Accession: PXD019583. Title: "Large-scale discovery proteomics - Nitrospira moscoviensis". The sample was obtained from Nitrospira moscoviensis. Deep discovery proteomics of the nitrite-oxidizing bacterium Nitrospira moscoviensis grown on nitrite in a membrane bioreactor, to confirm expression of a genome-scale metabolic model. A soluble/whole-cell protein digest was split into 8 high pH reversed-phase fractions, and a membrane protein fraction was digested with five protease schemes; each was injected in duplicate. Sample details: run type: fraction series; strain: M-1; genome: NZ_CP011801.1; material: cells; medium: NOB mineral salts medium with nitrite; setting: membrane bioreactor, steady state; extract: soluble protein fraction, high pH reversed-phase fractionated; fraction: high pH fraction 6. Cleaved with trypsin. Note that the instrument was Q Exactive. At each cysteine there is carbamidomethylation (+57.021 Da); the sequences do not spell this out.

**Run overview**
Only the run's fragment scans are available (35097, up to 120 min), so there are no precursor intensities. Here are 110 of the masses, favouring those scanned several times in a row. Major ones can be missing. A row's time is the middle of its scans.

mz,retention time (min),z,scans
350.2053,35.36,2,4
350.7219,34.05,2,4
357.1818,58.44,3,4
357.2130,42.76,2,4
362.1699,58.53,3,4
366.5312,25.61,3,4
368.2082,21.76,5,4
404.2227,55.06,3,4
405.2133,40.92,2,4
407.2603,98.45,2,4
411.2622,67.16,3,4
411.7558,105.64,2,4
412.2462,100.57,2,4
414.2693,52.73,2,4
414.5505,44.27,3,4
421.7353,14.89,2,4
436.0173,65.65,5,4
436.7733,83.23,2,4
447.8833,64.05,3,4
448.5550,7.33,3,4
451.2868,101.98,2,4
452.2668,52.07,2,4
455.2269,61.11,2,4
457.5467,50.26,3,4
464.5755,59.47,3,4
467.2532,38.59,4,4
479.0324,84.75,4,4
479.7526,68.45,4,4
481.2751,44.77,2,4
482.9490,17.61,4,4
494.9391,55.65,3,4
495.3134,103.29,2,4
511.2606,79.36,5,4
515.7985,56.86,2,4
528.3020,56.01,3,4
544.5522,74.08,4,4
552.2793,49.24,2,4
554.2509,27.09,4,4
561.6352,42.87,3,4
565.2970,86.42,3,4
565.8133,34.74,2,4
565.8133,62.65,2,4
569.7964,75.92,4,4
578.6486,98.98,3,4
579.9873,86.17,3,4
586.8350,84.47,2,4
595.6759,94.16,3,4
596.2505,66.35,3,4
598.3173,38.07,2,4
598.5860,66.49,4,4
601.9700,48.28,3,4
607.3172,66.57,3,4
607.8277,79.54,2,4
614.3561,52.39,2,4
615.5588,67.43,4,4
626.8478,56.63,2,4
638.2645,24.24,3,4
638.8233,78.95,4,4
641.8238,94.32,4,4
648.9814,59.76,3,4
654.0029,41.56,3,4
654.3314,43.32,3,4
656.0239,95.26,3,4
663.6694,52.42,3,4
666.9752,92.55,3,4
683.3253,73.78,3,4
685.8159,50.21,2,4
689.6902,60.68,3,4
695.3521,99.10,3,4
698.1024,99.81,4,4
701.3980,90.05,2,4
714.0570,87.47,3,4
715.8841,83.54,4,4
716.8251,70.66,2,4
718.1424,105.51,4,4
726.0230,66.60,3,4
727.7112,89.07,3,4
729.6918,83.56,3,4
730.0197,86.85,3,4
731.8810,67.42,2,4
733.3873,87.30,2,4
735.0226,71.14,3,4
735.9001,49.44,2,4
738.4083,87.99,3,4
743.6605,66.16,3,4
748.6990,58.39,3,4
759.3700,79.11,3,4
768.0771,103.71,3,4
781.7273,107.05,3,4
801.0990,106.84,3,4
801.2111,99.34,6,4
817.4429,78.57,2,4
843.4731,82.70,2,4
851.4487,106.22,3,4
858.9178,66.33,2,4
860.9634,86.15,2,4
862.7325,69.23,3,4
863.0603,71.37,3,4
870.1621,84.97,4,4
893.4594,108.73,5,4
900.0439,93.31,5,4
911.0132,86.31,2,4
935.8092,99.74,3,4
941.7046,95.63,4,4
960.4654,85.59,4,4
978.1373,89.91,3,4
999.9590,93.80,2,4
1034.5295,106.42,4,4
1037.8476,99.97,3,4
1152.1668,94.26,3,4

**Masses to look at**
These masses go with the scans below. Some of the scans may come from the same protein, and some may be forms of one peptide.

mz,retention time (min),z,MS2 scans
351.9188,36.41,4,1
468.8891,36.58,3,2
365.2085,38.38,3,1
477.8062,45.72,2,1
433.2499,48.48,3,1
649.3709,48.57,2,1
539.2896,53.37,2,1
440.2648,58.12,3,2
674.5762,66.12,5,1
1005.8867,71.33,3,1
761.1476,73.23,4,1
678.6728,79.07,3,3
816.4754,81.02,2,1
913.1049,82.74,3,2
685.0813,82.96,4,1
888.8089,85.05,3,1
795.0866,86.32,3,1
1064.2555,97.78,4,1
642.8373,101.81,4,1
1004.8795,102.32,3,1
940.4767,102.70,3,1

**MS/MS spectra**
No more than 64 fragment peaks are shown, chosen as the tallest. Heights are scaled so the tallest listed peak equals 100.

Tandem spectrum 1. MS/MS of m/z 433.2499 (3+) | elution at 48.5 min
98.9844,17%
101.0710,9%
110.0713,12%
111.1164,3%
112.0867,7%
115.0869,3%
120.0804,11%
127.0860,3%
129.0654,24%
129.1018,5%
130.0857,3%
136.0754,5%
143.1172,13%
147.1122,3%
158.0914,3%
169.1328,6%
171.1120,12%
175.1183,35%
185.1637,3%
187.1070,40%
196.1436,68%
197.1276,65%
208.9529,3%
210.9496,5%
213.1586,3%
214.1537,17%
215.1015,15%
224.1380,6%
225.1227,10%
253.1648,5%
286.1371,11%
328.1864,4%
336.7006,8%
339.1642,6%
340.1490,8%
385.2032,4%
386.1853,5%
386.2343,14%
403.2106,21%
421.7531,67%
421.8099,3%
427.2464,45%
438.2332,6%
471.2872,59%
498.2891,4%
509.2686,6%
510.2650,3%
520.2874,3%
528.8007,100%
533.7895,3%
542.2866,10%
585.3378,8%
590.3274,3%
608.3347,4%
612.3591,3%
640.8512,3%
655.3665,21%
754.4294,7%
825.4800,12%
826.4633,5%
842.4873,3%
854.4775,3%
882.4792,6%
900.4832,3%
Candidate: QIDVAVLRPMR, probability 99%
From: Uncharacterized protein (NITMOv2_0744, A0A0K2G8B8)
Identified fragments: 175.1183 [y1], 403.2106 [y3], 336.7006 [y5++], 386.2343 [y6++], 421.7531 [y7++], 471.2872 [y8++], 528.8007 [y9++], 585.3378 [y10++], 158.0914 [y1-NH3], 386.1853 [y3-NH3], 542.2866 [y4-NH3], 655.3665 [y5-NH3], 328.1864 [y5-NH3++], 754.4294 [y6-NH3], 825.4800 [y7-NH3], 520.2874 [y9-NH3++], 224.1380 [b2-H2O], 225.1227 [b2-NH3], 339.1642 [b3-H2O], 340.1490 [b3-NH3], 438.2332 [b4-H2O], 509.2686 [b5-H2O], 608.3347 [b6-H2O], 101.0710 [a1], 214.1537 [a2], 427.2464 [parent-H2O+++], 143.1172 [VA-CO internal], 171.1120 [VA internal], 185.1637 [VL-CO internal], 187.1070 [DV-CO internal], 213.1586 [VL internal], 215.1015 [DV internal], 286.1371 [DVA internal], 385.2032 [DVAV internal], 112.0867 [immonium R-NH3]

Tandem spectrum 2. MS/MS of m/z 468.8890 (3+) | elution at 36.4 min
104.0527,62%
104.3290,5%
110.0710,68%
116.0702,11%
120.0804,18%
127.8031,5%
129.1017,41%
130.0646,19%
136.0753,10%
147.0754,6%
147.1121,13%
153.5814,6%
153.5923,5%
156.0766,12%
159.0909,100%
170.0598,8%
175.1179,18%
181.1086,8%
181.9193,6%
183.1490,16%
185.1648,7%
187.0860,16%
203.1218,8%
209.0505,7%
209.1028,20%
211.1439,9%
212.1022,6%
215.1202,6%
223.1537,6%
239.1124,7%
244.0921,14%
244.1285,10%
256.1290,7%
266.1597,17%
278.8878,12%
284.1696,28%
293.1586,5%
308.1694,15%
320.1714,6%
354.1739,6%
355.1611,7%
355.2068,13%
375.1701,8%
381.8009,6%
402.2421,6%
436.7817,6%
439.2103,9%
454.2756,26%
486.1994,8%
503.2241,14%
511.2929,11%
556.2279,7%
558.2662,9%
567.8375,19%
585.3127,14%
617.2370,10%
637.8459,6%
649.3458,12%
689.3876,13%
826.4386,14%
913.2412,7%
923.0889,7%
Candidate: KDQMMWMVAHK, probability 99%
From: Uncharacterized protein (NITMOv2_0744, A0A0K2G8B8)
Identified fragments: 147.1121 [y1], 284.1696 [y2], 355.2068 [y3], 454.2756 [y4], 585.3127 [y5], 293.1586 [y5++], 244.1285 [b2], 503.2241 [b4], 129.1017 [y1-H2O], 266.1597 [y2-H2O], 354.1739 [b3-H2O], 355.1611 [b3-NH3], 486.1994 [b4-NH3], 617.2370 [b5-NH3], 181.1086 [AH-CO internal], 209.1028 [AH internal], 244.0921 [DQ internal], 308.1694 [VAH internal], 439.2103 [MVAH internal], 104.0527 [immonium M], 110.0710 [immonium H], 159.0909 [immonium W]

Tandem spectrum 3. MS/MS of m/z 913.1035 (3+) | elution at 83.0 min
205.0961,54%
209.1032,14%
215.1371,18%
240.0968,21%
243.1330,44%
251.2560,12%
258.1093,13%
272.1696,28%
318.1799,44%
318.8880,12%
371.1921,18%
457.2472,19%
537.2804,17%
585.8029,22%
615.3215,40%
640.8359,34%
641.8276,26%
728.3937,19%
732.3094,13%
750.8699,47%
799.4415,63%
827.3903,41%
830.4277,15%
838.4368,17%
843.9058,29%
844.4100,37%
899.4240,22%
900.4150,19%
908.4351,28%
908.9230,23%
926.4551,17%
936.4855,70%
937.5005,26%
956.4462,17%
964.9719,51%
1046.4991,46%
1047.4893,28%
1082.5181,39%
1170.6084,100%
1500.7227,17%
Candidate: GFLEQAYLEWSDQPHHALGGQTPR, probability 99%
From: Uncharacterized protein (NITMOv2_3826, A0A0K2GGX9)
Identified fragments: 272.1696 [y2], 615.3215 [y6], 728.3937 [y7], 799.4415 [y8], 936.4855 [y9], 537.2804 [y10++], 1170.6084 [y11], 585.8029 [y11++], 1500.7227 [y14], 750.8699 [y14++], 843.9058 [y15++], 908.4351 [y16++], 964.9719 [y17++], 1046.4991 [y18++], 205.0961 [b2], 318.1799 [b3], 640.8359 [y12-H2O++], 899.4240 [y16-H2O++], 956.4462 [y17-NH3++], 209.1032 [HA internal], 215.1371 [LE-CO internal], 240.0968 [EQ-H2O internal], 243.1330 [LE internal], 258.1093 [EQ internal], 371.1921 [LEQ internal], 844.4100 [y15++ iso1]

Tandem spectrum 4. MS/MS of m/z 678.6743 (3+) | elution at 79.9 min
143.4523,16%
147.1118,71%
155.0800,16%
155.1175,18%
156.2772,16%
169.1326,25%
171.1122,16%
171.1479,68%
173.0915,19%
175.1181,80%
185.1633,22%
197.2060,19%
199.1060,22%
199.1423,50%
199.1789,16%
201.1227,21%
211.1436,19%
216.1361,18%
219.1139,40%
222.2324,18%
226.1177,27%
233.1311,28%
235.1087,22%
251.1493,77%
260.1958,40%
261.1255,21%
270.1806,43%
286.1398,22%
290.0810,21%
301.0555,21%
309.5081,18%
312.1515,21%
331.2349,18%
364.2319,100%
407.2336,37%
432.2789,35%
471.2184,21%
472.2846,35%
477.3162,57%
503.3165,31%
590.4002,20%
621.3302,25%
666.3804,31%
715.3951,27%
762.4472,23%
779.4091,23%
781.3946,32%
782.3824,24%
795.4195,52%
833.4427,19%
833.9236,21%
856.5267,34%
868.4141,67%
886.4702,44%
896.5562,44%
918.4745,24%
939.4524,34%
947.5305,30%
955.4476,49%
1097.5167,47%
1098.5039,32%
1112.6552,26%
Candidate: LHLIIGDANMCEYATALK picked at isotope +1, probability 99%
From: Pup deamidase/depupylase (dop, A0A0K2G8D5)
Identified fragments: 147.1118 [y1], 260.1958 [y2], 331.2349 [y3], 432.2789 [y4], 503.3165 [y5], 666.3804 [y6], 795.4195 [y7], 955.4476 [y8], 251.1493 [b2], 364.2319 [b3], 477.3162 [b4], 590.4002 [b5], 762.4472 [b7], 947.5305 [b9], 286.1398 [IGD internal]

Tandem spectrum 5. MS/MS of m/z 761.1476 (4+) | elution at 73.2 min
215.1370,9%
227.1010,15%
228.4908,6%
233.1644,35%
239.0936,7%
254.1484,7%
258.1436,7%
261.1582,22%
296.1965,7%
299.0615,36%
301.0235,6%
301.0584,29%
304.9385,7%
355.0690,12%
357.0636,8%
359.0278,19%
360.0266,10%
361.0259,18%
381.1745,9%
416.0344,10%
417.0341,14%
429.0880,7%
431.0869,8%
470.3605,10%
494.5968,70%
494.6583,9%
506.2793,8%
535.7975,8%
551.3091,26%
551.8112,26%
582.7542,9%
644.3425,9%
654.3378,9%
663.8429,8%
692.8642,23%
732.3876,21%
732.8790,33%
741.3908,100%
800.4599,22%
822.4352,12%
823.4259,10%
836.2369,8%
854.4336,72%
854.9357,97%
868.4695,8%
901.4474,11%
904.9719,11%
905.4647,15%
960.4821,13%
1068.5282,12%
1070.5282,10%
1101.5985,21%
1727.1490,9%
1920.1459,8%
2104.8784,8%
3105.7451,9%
Candidate: FLADGLTGLTELTPEPPADGSSASGKPVRR picked at isotope +2, probability 60%
From: Uncharacterized protein (NITMOv2_3826, A0A0K2GGX9), if the peptide is right
Identified fragments: 1101.5985 [y11], 551.3091 [y11++], 644.3425 [y13++], 692.8642 [y14++], 741.3908 [y15++], 494.5968 [y15+++], 854.4336 [y17++], 904.9719 [y18++], 261.1582 [b2], 732.3876 [y15-H2O++], 732.8790 [y15-NH3++], 233.1644 [a2], 215.1370 [LT internal], 227.1010 [PE internal], 381.1745 [PPAD internal], 551.8112 [y11++ iso1], 854.9357 [y17++ iso1]

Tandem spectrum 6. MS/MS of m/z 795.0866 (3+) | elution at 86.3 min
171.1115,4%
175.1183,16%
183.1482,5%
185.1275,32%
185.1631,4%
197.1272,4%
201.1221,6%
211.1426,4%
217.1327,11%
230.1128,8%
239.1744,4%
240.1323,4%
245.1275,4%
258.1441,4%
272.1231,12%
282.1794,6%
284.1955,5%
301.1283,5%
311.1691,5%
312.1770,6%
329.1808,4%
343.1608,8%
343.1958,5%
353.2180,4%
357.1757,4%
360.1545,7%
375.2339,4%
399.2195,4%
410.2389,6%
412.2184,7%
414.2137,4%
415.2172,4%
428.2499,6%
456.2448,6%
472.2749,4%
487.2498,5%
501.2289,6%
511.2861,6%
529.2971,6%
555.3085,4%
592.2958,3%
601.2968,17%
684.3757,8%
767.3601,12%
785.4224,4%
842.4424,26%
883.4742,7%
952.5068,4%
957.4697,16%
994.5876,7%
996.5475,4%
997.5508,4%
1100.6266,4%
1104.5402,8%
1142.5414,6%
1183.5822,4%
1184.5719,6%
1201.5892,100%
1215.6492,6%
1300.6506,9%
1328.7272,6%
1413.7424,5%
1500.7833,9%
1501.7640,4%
Candidate: ALVDGVTGAVSLVPFDGTTSAIHR, probability 99%
From: Uncharacterized protein (NITMOv2_0744, A0A0K2G8B8)
Identified fragments: 175.1183 [y1], 312.1770 [y2], 684.3757 [y6], 785.4224 [y7], 842.4424 [y8], 957.4697 [y9], 1104.5402 [y10], 1201.5892 [y11], 601.2968 [y11++], 1300.6506 [y12], 1413.7424 [y13], 1500.7833 [y14], 185.1275 [b2], 284.1955 [b3], 399.2195 [b4], 456.2448 [b5], 555.3085 [b6], 883.4742 [b10], 1183.5822 [y11-H2O], 1184.5719 [y11-NH3], 592.2958 [y11-H2O++], 952.5068 [b11-H2O], 428.2499 [a5], 171.1115 [AV internal], 197.1272 [VP internal], 201.1221 [VT internal], 217.1327 [PF-CO internal], 230.1128 [TGA internal], 240.1323 [GVT-H2O internal], 245.1275 [PF internal], 258.1441 [GVT internal], 272.1231 [VDG internal], 329.1808 [VTGA internal], 360.1545 [PFD internal]

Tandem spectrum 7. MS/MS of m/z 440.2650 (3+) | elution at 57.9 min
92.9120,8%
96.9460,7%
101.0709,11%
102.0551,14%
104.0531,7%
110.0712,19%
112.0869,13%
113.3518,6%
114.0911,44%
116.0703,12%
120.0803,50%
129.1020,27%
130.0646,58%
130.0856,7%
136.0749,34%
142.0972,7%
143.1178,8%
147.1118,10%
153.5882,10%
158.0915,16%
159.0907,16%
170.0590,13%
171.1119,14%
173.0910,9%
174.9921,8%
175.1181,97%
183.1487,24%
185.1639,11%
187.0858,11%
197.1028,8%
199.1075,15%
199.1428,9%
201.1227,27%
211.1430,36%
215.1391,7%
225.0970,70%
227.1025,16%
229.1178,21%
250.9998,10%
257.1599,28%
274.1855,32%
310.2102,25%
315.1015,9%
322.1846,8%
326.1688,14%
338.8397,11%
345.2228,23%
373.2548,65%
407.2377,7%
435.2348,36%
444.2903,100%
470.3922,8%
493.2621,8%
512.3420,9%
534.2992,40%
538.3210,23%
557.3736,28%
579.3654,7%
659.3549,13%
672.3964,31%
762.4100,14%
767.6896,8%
Candidate: SHPLVIDLAVVR, probability 99%
From: PilZ domain-containing protein (NITMOv2_3916, A0A0K2GI58)
Identified fragments: 175.1181 [y1], 274.1855 [y2], 373.2548 [y3], 444.2903 [y4], 557.3736 [y5], 672.3964 [y6], 225.0970 [b2], 435.2348 [b4], 534.2992 [b5], 762.4100 [b7], 158.0915 [y1-NH3], 257.1599 [y2-NH3], 197.1028 [a2], 407.2377 [a4], 143.1178 [AV-CO internal], 171.1119 [AV internal], 183.1487 [PL-CO internal], 199.1428 [VV internal], 201.1227 [ID-CO internal], 211.1430 [PL internal], 229.1178 [ID internal], 310.2102 [PLV internal], 538.3210 [PLVID internal], 110.0712 [immonium H], 112.0869 [immonium R-NH3]

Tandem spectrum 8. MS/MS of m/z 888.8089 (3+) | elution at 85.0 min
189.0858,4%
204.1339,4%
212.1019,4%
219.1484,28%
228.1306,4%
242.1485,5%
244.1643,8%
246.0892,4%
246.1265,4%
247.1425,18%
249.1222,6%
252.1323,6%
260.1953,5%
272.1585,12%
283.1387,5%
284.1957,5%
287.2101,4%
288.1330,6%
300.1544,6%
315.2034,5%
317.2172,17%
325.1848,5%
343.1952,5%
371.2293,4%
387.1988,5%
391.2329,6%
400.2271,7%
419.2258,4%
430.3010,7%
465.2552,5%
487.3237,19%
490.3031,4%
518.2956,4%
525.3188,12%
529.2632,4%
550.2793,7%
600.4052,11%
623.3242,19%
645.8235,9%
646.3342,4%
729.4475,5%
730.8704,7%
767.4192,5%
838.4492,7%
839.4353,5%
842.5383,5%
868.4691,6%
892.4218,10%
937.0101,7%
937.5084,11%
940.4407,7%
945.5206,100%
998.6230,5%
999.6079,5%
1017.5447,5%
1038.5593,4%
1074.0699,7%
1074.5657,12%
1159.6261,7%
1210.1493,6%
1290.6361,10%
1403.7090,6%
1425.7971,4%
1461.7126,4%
Candidate: VFTGLAADPGPGRPAGSDGVIEIGLGLK, probability 90%
From: Uncharacterized protein (NITMOv2_0744, A0A0K2G8B8)
Identified fragments: 260.1953 [y2], 317.2172 [y3], 430.3010 [y4], 487.3237 [y5], 244.1643 [y5++], 600.4052 [y6], 729.4475 [y7], 842.5383 [y8], 998.6230 [y10], 1425.7971 [y15], 945.5206 [y20++], 1038.5593 [y22++], 1074.0699 [y23++], 247.1425 [b2], 518.2956 [b5], 937.0101 [y20-NH3++], 387.1988 [b4-H2O], 219.1484 [a2], 490.3031 [a5], 212.1019 [GPG internal], 242.1485 [GLA internal], 249.1222 [FT internal], 252.1323 [PGP internal], 272.1585 [TGL internal], 284.1957 [IGL internal], 300.1544 [EIG internal], 343.1952 [TGLA internal], 419.2258 [FTGL internal], 465.2552 [PGPGR internal], 937.5084 [y20-NH3++ iso1], 1074.5657 [y23++ iso1]

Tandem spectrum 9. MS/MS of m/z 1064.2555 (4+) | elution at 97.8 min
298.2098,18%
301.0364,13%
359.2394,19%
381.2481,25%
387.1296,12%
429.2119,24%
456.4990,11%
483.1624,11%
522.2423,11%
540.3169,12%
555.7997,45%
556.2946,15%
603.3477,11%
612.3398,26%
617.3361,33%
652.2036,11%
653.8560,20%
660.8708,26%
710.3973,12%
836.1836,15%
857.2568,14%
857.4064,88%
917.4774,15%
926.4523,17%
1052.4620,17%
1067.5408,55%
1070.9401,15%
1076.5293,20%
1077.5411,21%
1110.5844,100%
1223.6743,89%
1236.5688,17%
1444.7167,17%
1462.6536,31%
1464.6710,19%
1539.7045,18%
Candidate: no confident match

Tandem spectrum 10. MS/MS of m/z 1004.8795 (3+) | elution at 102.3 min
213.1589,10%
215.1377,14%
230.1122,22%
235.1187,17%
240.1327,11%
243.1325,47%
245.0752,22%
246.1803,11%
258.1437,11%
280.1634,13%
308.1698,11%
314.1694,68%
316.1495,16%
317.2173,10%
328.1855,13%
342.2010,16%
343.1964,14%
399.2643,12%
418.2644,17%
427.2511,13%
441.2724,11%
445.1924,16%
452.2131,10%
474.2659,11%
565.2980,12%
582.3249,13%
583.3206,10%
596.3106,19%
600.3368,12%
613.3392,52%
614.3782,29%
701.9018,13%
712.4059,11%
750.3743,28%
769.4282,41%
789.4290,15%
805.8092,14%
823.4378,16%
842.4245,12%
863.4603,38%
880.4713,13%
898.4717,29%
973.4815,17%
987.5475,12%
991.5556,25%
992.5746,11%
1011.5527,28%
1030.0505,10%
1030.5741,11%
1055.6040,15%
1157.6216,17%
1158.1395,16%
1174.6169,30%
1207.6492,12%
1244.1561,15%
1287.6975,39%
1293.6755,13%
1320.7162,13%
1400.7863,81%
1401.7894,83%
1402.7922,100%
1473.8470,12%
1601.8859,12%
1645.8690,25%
Candidate: VGTTQLVLDLIEEGAAPHIELAQPVTAVK, probability 90%
From: Pup deamidase/depupylase (dop, A0A0K2G8D5)
Identified fragments: 246.1803 [y2], 317.2173 [y3], 418.2644 [y4], 614.3782 [y6], 1055.6040 [y10], 1402.7922 [y13], 701.9018 [y13++], 1473.8470 [y14], 1601.8859 [y16], 1157.6216 [y22++], 258.1437 [b3], 600.3368 [b6], 240.1327 [b3-H2O], 582.3249 [b6-H2O], 328.1855 [VLD internal], 342.2010 [LDL internal], 343.1964 [TQL internal]
Probable co-eluting peptide: LEAIVGELEKGDLPLDESLKIFEEGIR/3 at m/z 1004.88, with 243.1325 [b2], 314.1694 [b3], 427.2511 [b4], 474.2659 [y4], 750.3743 [y6], 863.4603 [y7], 991.5556 [y8], 1320.7162 [y11], 1645.8690 [y14]

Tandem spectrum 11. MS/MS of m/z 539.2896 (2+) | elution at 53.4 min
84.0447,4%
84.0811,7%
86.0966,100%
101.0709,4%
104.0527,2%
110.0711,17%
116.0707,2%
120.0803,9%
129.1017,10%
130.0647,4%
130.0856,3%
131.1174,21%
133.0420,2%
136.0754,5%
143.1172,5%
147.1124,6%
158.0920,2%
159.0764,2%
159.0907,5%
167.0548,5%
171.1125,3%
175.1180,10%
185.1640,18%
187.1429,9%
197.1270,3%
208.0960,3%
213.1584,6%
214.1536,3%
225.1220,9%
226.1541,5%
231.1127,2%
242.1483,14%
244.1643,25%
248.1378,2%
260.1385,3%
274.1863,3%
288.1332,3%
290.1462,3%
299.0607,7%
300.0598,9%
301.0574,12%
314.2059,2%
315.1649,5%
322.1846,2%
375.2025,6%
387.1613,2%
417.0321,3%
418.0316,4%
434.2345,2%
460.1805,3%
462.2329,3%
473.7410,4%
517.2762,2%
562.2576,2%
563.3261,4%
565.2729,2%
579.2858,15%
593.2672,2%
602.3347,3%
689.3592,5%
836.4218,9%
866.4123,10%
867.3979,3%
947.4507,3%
Candidate: IQFSGGLMPK, probability 99%
From: Pup deamidase/depupylase (dop, A0A0K2G8D5)
Identified fragments: 147.1124 [y1], 244.1643 [y2], 375.2025 [y3], 602.3347 [y6], 689.3592 [y7], 836.4218 [y8], 242.1483 [b2], 129.1017 [y1-H2O], 130.0856 [y1-NH3], 226.1541 [y2-H2O], 947.4507 [y9-NH3], 473.7410 [y9-H2O++], 225.1220 [b2-NH3], 214.1536 [a2], 143.1172 [GL-CO internal], 171.1125 [GL internal], 315.1649 [SGGL internal], 84.0447 [immonium Q-NH3], 84.0811 [immonium K-NH3], 86.0966 [immonium L/I], 101.0709 [immonium Q], 104.0527 [immonium M], 120.0803 [immonium F]

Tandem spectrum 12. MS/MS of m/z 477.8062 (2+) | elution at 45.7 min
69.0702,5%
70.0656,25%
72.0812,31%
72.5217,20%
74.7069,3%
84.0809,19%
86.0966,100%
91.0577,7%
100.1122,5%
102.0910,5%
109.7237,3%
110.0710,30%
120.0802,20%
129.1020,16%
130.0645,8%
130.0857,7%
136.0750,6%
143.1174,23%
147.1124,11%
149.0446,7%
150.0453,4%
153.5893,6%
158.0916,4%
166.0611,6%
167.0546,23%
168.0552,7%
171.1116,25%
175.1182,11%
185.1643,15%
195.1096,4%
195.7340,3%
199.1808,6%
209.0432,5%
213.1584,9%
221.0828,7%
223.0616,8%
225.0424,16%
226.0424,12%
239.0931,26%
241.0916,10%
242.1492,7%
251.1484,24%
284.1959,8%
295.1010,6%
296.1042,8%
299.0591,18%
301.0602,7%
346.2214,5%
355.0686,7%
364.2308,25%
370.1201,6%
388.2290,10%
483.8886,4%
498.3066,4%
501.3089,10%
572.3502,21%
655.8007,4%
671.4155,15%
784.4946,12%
Candidate: AVIVAIGVGR, probability 99%
From: Uncharacterized protein (NITMOv2_0744, A0A0K2G8B8)
Identified fragments: 175.1182 [y1], 388.2290 [y4], 501.3089 [y5], 572.3502 [y6], 671.4155 [y7], 784.4946 [y8], 171.1116 [b2], 284.1959 [b3], 158.0916 [y1-NH3], 143.1174 [a2], 242.1492 [AIG internal], 72.0812 [immonium V], 86.0966 [immonium L/I]

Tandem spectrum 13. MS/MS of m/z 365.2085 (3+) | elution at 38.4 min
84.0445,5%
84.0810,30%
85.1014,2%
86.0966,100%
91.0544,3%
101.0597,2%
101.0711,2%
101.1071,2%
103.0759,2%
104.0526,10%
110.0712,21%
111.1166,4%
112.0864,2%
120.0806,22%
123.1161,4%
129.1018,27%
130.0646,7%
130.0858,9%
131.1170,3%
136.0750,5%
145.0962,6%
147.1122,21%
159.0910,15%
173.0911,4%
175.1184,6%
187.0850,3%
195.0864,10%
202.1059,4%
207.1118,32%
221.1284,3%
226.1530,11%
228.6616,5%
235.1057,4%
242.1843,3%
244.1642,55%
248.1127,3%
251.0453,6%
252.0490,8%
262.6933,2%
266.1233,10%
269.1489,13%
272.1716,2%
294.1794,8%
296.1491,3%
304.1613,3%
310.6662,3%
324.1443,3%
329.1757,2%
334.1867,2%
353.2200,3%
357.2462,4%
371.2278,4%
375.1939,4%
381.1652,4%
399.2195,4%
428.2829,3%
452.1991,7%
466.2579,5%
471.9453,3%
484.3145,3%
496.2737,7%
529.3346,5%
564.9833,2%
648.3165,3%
Candidate: AGHWITAIPK, probability 99%
From: Putative ATP-dependent DNA helicase Lhr (NITMOv2_1042, A0A0K2G950)
Identified fragments: 147.1122 [y1], 244.1642 [y2], 357.2462 [y3], 428.2829 [y4], 529.3346 [y5], 266.1233 [b3], 452.1991 [b4], 129.1018 [y1-H2O], 130.0858 [y1-NH3], 226.1530 [y2-H2O], 248.1127 [b3-H2O], 648.3165 [b6-H2O], 101.0711 [a2], 145.0962 [TA-CO internal], 173.0911 [TA internal], 195.0864 [GH internal], 296.1491 [HW-CO internal], 324.1443 [HW internal], 381.1652 [GHW internal], 84.0810 [immonium K-NH3], 86.0966 [immonium L/I], 101.1071 [immonium K], 110.0712 [immonium H], 159.0910 [immonium W]

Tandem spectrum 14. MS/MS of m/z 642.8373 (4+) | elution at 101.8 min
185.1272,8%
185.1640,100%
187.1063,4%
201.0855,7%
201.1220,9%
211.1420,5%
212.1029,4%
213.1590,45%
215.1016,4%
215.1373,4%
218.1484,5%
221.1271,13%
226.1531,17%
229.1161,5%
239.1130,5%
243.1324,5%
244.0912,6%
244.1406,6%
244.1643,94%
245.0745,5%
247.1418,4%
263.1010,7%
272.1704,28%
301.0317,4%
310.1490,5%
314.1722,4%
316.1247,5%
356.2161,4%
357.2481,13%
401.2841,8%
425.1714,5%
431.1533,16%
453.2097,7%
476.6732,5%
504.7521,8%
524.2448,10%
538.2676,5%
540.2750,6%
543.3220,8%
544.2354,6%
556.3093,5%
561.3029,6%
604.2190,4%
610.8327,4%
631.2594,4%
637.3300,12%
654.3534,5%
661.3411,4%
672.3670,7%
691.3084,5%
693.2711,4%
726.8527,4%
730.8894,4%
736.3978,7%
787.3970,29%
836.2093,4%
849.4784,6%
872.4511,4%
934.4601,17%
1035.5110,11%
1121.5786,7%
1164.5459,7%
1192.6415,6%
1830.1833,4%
Candidate: VLVDTHALKQDLAETFDEWLPK, probability 99%
From: Uncharacterized protein (NITMOv2_0744, A0A0K2G8B8)
Identified fragments: 244.1643 [y2], 357.2481 [y3], 543.3220 [y4], 272.1704 [y4++], 672.3670 [y5], 787.3970 [y6], 934.4601 [y7], 1035.5110 [y8], 1164.5459 [y9], 213.1590 [b2], 736.3978 [b7], 849.4784 [b8], 610.8327 [b11++], 226.1531 [y2-H2O], 654.3534 [y5-H2O], 185.1640 [a2], 185.1272 [AL internal], 187.1063 [VD-CO internal], 201.0855 [AE internal], 201.1220 [DL-CO internal], 211.1420 [LP internal], 215.1016 [VD internal], 229.1161 [DL internal], 239.1130 [TH internal], 244.0912 [QD internal], 245.0745 [DE internal], 263.1010 [FD internal], 310.1490 [THA internal], 314.1722 [LAE internal], 431.1533 [DEW internal], 453.2097 [VDTH internal], 544.2354 [DEWL internal]

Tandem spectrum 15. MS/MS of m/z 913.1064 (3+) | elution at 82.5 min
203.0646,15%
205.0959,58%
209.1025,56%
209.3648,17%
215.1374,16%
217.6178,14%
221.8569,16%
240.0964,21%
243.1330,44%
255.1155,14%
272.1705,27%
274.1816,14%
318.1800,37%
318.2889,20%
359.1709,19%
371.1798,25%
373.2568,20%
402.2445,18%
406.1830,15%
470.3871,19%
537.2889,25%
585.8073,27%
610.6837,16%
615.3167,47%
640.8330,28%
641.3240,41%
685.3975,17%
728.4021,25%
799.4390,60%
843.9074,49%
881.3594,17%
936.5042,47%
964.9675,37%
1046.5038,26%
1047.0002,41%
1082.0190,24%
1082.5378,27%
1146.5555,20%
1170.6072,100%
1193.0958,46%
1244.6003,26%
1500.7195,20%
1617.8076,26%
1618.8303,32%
Same precursor as scan 3 and at about the same time. Recurring here: scan 3's y8, y9, y11, y11++, y14, y15++, y17++ and y18++.
Candidate: GFLEQAYLEWSDQPHHALGGQTPR, probability 99%
From: Uncharacterized protein (NITMOv2_3826, A0A0K2GGX9)
Identified fragments: 272.1705 [y2], 615.3167 [y6], 728.4021 [y7], 799.4390 [y8], 936.5042 [y9], 1170.6072 [y11], 585.8073 [y11++], 1500.7195 [y14], 843.9074 [y15++], 964.9675 [y17++], 1046.5038 [y18++], 1082.0190 [y19++], 205.0959 [b2], 318.1800 [b3], 640.8330 [y12-H2O++], 641.3240 [y12-NH3++], 203.0646 [SD internal], 209.1025 [HA internal], 215.1374 [LE-CO internal], 243.1330 [LE internal], 1047.0002 [y18++ iso1]

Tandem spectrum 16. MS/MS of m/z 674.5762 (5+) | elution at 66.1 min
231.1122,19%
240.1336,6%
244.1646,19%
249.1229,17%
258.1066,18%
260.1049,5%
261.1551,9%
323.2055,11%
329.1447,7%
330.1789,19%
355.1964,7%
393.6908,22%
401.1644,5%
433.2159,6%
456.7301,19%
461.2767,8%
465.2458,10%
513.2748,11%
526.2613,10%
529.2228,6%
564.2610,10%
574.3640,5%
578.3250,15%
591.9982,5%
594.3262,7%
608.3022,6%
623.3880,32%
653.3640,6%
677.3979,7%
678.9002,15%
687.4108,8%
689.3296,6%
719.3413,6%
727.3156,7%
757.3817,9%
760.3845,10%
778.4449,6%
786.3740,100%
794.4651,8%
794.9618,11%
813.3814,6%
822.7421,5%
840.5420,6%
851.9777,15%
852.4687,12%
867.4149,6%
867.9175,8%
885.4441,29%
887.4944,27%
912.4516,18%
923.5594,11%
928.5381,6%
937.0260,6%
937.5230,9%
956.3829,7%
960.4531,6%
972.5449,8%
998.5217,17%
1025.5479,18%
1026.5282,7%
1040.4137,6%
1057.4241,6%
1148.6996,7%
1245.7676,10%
Candidate: FTVLIKPEPAAAGEAVADVDQPPKPAAALKQPK picked at isotope +1, probability 90%
From: Uncharacterized protein (NITMOv2_0744, A0A0K2G8B8)
Identified fragments: 244.1646 [y2], 923.5594 [y9], 1148.6996 [y11], 1245.7676 [y12], 623.3880 [y12++], 687.4108 [y13++], 794.4651 [y15++], 851.9777 [y16++], 887.4944 [y17++], 591.9982 [y17+++], 937.0260 [y18++], 972.5449 [y19++], 249.1229 [b2], 461.2767 [b4], 574.3640 [b5], 928.5381 [b8], 355.1964 [y3-NH3], 678.9002 [y13-NH3++], 231.1122 [b2-H2O], 330.1789 [b3-H2O], 240.1336 [PAA internal], 258.1066 [AGE internal], 323.2055 [PPK internal], 329.1447 [AAGE internal], 401.1644 [ADVD internal], 794.9618 [y15++ iso1], 937.5230 [y18++ iso1]

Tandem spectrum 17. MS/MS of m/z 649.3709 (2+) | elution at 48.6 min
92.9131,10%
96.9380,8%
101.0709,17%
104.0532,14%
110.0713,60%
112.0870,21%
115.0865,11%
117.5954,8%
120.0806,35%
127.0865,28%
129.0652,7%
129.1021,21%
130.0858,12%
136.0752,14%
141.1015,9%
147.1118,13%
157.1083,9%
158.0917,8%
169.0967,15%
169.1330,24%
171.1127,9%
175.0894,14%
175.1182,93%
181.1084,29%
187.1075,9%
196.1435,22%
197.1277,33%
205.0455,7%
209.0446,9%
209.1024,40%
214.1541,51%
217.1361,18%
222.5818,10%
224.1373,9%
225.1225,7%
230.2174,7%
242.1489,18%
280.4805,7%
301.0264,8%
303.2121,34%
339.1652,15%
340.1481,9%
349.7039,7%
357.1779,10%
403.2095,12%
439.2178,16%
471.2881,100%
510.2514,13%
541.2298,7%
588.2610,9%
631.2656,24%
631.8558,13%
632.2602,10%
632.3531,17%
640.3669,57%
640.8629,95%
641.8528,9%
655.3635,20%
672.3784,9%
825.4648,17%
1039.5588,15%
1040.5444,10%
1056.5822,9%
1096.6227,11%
The same neutral mass as scan 1, at another charge and at about the same time. Recurring here: that scan's y1, y3 and y8++.
Candidate: QIDVAVLRPMR, probability 90%
From: Uncharacterized protein (NITMOv2_0744, A0A0K2G8B8)
Identified fragments: 175.1182 [y1], 403.2095 [y3], 471.2881 [y8++], 1056.5822 [y9], 242.1489 [b2], 357.1779 [b3], 157.1083 [y1-H2O], 158.0917 [y1-NH3], 655.3635 [y5-NH3], 825.4648 [y7-NH3], 1039.5588 [y9-NH3], 224.1373 [b2-H2O], 225.1225 [b2-NH3], 339.1652 [b3-H2O], 340.1481 [b3-NH3], 439.2178 [b4-NH3], 510.2514 [b5-NH3], 101.0709 [a1], 214.1541 [a2], 640.3669 [parent-H2O++], 640.8629 [parent-NH3++], 171.1127 [VA internal], 104.0532 [immonium M], 112.0870 [immonium R-NH3]

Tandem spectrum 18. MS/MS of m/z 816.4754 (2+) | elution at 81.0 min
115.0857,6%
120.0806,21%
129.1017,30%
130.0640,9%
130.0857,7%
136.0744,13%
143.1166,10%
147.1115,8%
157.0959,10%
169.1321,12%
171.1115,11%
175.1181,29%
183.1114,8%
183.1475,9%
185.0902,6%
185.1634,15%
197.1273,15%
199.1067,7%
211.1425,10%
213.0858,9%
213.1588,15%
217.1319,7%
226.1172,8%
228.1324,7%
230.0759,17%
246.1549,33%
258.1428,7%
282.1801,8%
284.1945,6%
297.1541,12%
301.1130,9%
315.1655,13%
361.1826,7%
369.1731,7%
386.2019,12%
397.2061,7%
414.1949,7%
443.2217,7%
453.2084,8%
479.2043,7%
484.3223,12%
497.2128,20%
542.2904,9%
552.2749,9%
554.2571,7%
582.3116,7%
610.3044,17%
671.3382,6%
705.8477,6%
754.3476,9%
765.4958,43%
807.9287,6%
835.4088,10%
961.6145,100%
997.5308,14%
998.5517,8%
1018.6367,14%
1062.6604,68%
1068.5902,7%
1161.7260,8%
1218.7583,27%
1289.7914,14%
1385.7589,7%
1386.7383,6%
Candidate: GDGLAGVTPVPLAPVLR, probability 99%
From: Uncharacterized protein (NITMOv2_0744, A0A0K2G8B8)
Identified fragments: 175.1181 [y1], 484.3223 [y4], 765.4958 [y7], 961.6145 [y9], 1062.6604 [y10], 1161.7260 [y11], 1218.7583 [y12], 1289.7914 [y13], 230.0759 [b3], 414.1949 [b5], 671.3382 [b8], 453.2084 [b6-H2O], 552.2749 [b7-H2O], 386.2019 [a5], 228.1324 [AGV internal], 258.1428 [GVT internal], 282.1801 [PLA internal]

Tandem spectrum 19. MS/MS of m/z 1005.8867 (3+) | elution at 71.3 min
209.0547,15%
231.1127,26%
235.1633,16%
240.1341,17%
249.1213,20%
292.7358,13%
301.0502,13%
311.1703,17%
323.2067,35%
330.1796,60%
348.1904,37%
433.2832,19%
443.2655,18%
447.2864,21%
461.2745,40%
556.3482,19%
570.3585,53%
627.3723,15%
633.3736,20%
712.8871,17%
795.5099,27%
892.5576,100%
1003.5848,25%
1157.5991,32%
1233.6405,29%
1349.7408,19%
Candidate: FTVLIKPEPAAAGEAVADVDQPPKPAAALK picked at isotope +1, probability 90%
From: Uncharacterized protein (NITMOv2_0744, A0A0K2G8B8)
Identified fragments: 570.3585 [y6], 795.5099 [y8], 892.5576 [y9], 1349.7408 [y13], 249.1213 [b2], 348.1904 [b3], 461.2745 [b4], 712.8871 [b14++], 1003.5848 [y10-NH3], 231.1127 [b2-H2O], 330.1796 [b3-H2O], 443.2655 [b4-H2O], 556.3482 [b5-H2O], 240.1341 [PAA internal], 311.1703 [PAAA internal], 323.2067 [PPK internal]

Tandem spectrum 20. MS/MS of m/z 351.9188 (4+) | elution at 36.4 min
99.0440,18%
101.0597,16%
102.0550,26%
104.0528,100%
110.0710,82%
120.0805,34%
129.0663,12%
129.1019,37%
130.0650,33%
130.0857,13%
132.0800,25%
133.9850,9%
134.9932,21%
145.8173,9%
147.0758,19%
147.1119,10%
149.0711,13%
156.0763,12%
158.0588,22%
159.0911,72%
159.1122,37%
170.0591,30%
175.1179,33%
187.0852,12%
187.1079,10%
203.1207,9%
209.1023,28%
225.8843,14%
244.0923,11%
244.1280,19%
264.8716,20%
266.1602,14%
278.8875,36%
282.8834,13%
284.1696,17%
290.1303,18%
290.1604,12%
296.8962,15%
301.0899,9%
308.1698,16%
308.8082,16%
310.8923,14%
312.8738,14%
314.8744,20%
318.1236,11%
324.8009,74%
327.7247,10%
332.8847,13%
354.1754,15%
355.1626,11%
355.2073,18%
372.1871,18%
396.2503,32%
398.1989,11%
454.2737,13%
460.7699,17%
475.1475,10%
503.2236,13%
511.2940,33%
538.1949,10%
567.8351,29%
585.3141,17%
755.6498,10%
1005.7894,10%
Same neutral mass as scan 2, at another charge and at about the same time. Recurring here: scan 2's b2, b4, y1, y2, y3, y4 and y5.
Candidate: KDQMMWMVAHK, probability 99%
From: Uncharacterized protein (NITMOv2_0744, A0A0K2G8B8)
Identified fragments: 147.1119 [y1], 284.1696 [y2], 355.2073 [y3], 454.2737 [y4], 585.3141 [y5], 244.1280 [b2], 372.1871 [b3], 503.2236 [b4], 129.1019 [y1-H2O], 130.0857 [y1-NH3], 266.1602 [y2-H2O], 354.1754 [b3-H2O], 355.1626 [b3-NH3], 308.1698 [VAH internal], 104.0528 [immonium M], 110.0710 [immonium H], 159.0911 [immonium W]

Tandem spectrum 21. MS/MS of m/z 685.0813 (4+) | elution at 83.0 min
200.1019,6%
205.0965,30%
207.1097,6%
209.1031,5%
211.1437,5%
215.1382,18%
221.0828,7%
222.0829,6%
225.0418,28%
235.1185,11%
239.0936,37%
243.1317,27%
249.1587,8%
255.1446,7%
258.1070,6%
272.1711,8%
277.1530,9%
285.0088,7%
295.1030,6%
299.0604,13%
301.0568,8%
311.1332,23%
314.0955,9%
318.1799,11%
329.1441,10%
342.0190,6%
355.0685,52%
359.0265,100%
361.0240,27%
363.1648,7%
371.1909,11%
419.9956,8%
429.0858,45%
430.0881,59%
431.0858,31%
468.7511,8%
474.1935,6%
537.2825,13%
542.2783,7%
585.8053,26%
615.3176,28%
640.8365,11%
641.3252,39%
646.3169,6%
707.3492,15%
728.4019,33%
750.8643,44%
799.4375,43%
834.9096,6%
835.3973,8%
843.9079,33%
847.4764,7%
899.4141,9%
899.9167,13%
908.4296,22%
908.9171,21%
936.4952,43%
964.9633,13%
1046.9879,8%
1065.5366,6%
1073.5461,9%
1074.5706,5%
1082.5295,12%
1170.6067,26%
Same neutral mass as scan 15, at another charge and at about the same time. The peaks in common include that scan's y6, y7, y8, y9, y11, y11++, y15++ and y17++.
Candidate: GFLEQAYLEWSDQPHHALGGQTPR, probability 99%
From: Uncharacterized protein (NITMOv2_3826, A0A0K2GGX9)
Identified fragments: 272.1711 [y2], 615.3176 [y6], 728.4019 [y7], 799.4375 [y8], 936.4952 [y9], 468.7511 [y9++], 1073.5461 [y10], 537.2825 [y10++], 1170.6067 [y11], 585.8053 [y11++], 707.3492 [y13++], 750.8643 [y14++], 843.9079 [y15++], 908.4296 [y16++], 964.9633 [y17++], 205.0965 [b2], 318.1799 [b3], 646.3169 [b6], 255.1446 [y2-NH3], 640.8365 [y12-H2O++], 641.3252 [y12-NH3++], 835.3973 [y15-NH3++], 899.4141 [y16-H2O++], 899.9167 [y16-NH3++], 200.1019 [QA internal], 209.1031 [HA internal], 215.1382 [LE-CO internal], 235.1185 [PH internal], 243.1317 [LE internal], 249.1587 [YL-CO internal], 258.1070 [EQ internal], 277.1530 [YL internal], 311.1332 [EQA-H2O internal], 329.1441 [EQA internal], 363.1648 [QAY internal], 371.1909 [LEQ internal]

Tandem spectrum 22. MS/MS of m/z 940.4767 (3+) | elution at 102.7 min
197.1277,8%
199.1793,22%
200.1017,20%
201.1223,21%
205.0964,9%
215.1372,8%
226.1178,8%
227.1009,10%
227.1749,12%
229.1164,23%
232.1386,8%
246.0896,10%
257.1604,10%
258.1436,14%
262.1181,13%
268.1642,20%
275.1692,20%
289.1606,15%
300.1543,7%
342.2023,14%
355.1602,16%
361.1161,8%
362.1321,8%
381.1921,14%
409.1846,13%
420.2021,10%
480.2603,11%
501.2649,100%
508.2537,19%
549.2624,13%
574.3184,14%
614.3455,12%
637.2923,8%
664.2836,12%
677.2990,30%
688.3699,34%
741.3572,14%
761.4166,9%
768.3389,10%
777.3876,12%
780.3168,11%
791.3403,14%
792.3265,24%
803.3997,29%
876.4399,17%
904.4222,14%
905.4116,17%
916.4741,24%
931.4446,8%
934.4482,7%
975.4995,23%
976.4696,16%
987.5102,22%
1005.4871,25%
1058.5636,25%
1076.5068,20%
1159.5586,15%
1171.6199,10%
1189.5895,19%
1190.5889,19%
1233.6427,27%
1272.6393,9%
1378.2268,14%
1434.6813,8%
Candidate: DILDKYDAAPGLINMDVVDFLPEQK, probability 99%
From: Methyltransferase type 11 domain-containing protein (NITMOv2_3496, A0A0K2GG07)
Identified fragments: 275.1692 [y2], 501.2649 [y4], 614.3455 [y5], 761.4166 [y6], 876.4399 [y7], 975.4995 [y8], 1189.5895 [y10], 1434.6813 [y12], 229.1164 [b2], 342.2023 [b3], 934.4482 [b8], 1005.4871 [b9], 1159.5586 [b11], 1272.6393 [b12], 257.1604 [y2-H2O], 258.1436 [y2-NH3], 201.1223 [a2], 226.1178 [APG internal], 268.1642 [PGL internal], 355.1602 [PEQ internal], 361.1161 [NMD internal], 1190.5889 [y10 iso1]

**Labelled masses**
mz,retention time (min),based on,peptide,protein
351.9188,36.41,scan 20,KDQMMWMVAHK,Uncharacterized protein (A0A0K2G8B8)
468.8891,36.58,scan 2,KDQMMWMVAHK,Uncharacterized protein (A0A0K2G8B8)
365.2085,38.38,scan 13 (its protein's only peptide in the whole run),AGHWITAIPK,Putative ATP-dependent DNA helicase Lhr (A0A0K2G950) (rests on one peptide)
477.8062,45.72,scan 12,AVIVAIGVGR,Uncharacterized protein (A0A0K2G8B8)
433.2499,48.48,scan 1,QIDVAVLRPMR,Uncharacterized protein (A0A0K2G8B8)
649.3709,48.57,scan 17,QIDVAVLRPMR,Uncharacterized protein (A0A0K2G8B8)
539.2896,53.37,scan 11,IQFSGGLMPK,dop
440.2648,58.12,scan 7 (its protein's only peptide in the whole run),SHPLVIDLAVVR,PilZ domain-containing protein (A0A0K2GI58) (rests on one peptide)
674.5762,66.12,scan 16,FTVLIKPEPAAAGEAVADVDQPPKPAAALKQPK picked at isotope +1,Uncharacterized protein (A0A0K2G8B8)
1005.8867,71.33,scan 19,FTVLIKPEPAAAGEAVADVDQPPKPAAALK picked at isotope +1,Uncharacterized protein (A0A0K2G8B8)
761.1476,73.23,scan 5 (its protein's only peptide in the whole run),FLADGLTGLTELTPEPPADGSSASGKPVRR picked at isotope +2 (uncertain),"Uncharacterized protein (A0A0K2GGX9), if the peptide is right (rests on one peptide)"
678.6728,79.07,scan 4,LHLIIGDANMCEYATALK picked at isotope +1,dop
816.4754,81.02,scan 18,GDGLAGVTPVPLAPVLR,Uncharacterized protein (A0A0K2G8B8)
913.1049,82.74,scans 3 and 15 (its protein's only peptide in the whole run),GFLEQAYLEWSDQPHHALGGQTPR,Uncharacterized protein (A0A0K2GGX9) (rests on one peptide)
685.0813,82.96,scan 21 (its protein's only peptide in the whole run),GFLEQAYLEWSDQPHHALGGQTPR,Uncharacterized protein (A0A0K2GGX9) (rests on one peptide)
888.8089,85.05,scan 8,VFTGLAADPGPGRPAGSDGVIEIGLGLK,Uncharacterized protein (A0A0K2G8B8)
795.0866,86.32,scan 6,ALVDGVTGAVSLVPFDGTTSAIHR,Uncharacterized protein (A0A0K2G8B8)
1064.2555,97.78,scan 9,not assigned,-
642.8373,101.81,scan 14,VLVDTHALKQDLAETFDEWLPK,Uncharacterized protein (A0A0K2G8B8)
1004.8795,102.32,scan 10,VGTTQLVLDLIEEGAAPHIELAQPVTAVK,dop
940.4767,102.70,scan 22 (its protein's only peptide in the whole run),DILDKYDAAPGLINMDVVDFLPEQK,Methyltransferase type 11 domain-containing protein (A0A0K2GG07) (rests on one peptide)

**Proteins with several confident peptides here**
- Scans 1, 2, 6, 8, 12, 14, 16, 17, 18, 19 and 20: 9 peptides of Uncharacterized protein (NITMOv2_0744, A0A0K2G8B8). These scans cover residues 32-48, 87-125, 357-399, 435-456, 472-495 and 546-556 of its 666 residues.
- Scans 4, 10 and 11: 3 peptides of Pup deamidase/depupylase (dop, A0A0K2G8D5). These scans cover residues 248-294 and 458-467 of its 506 residues.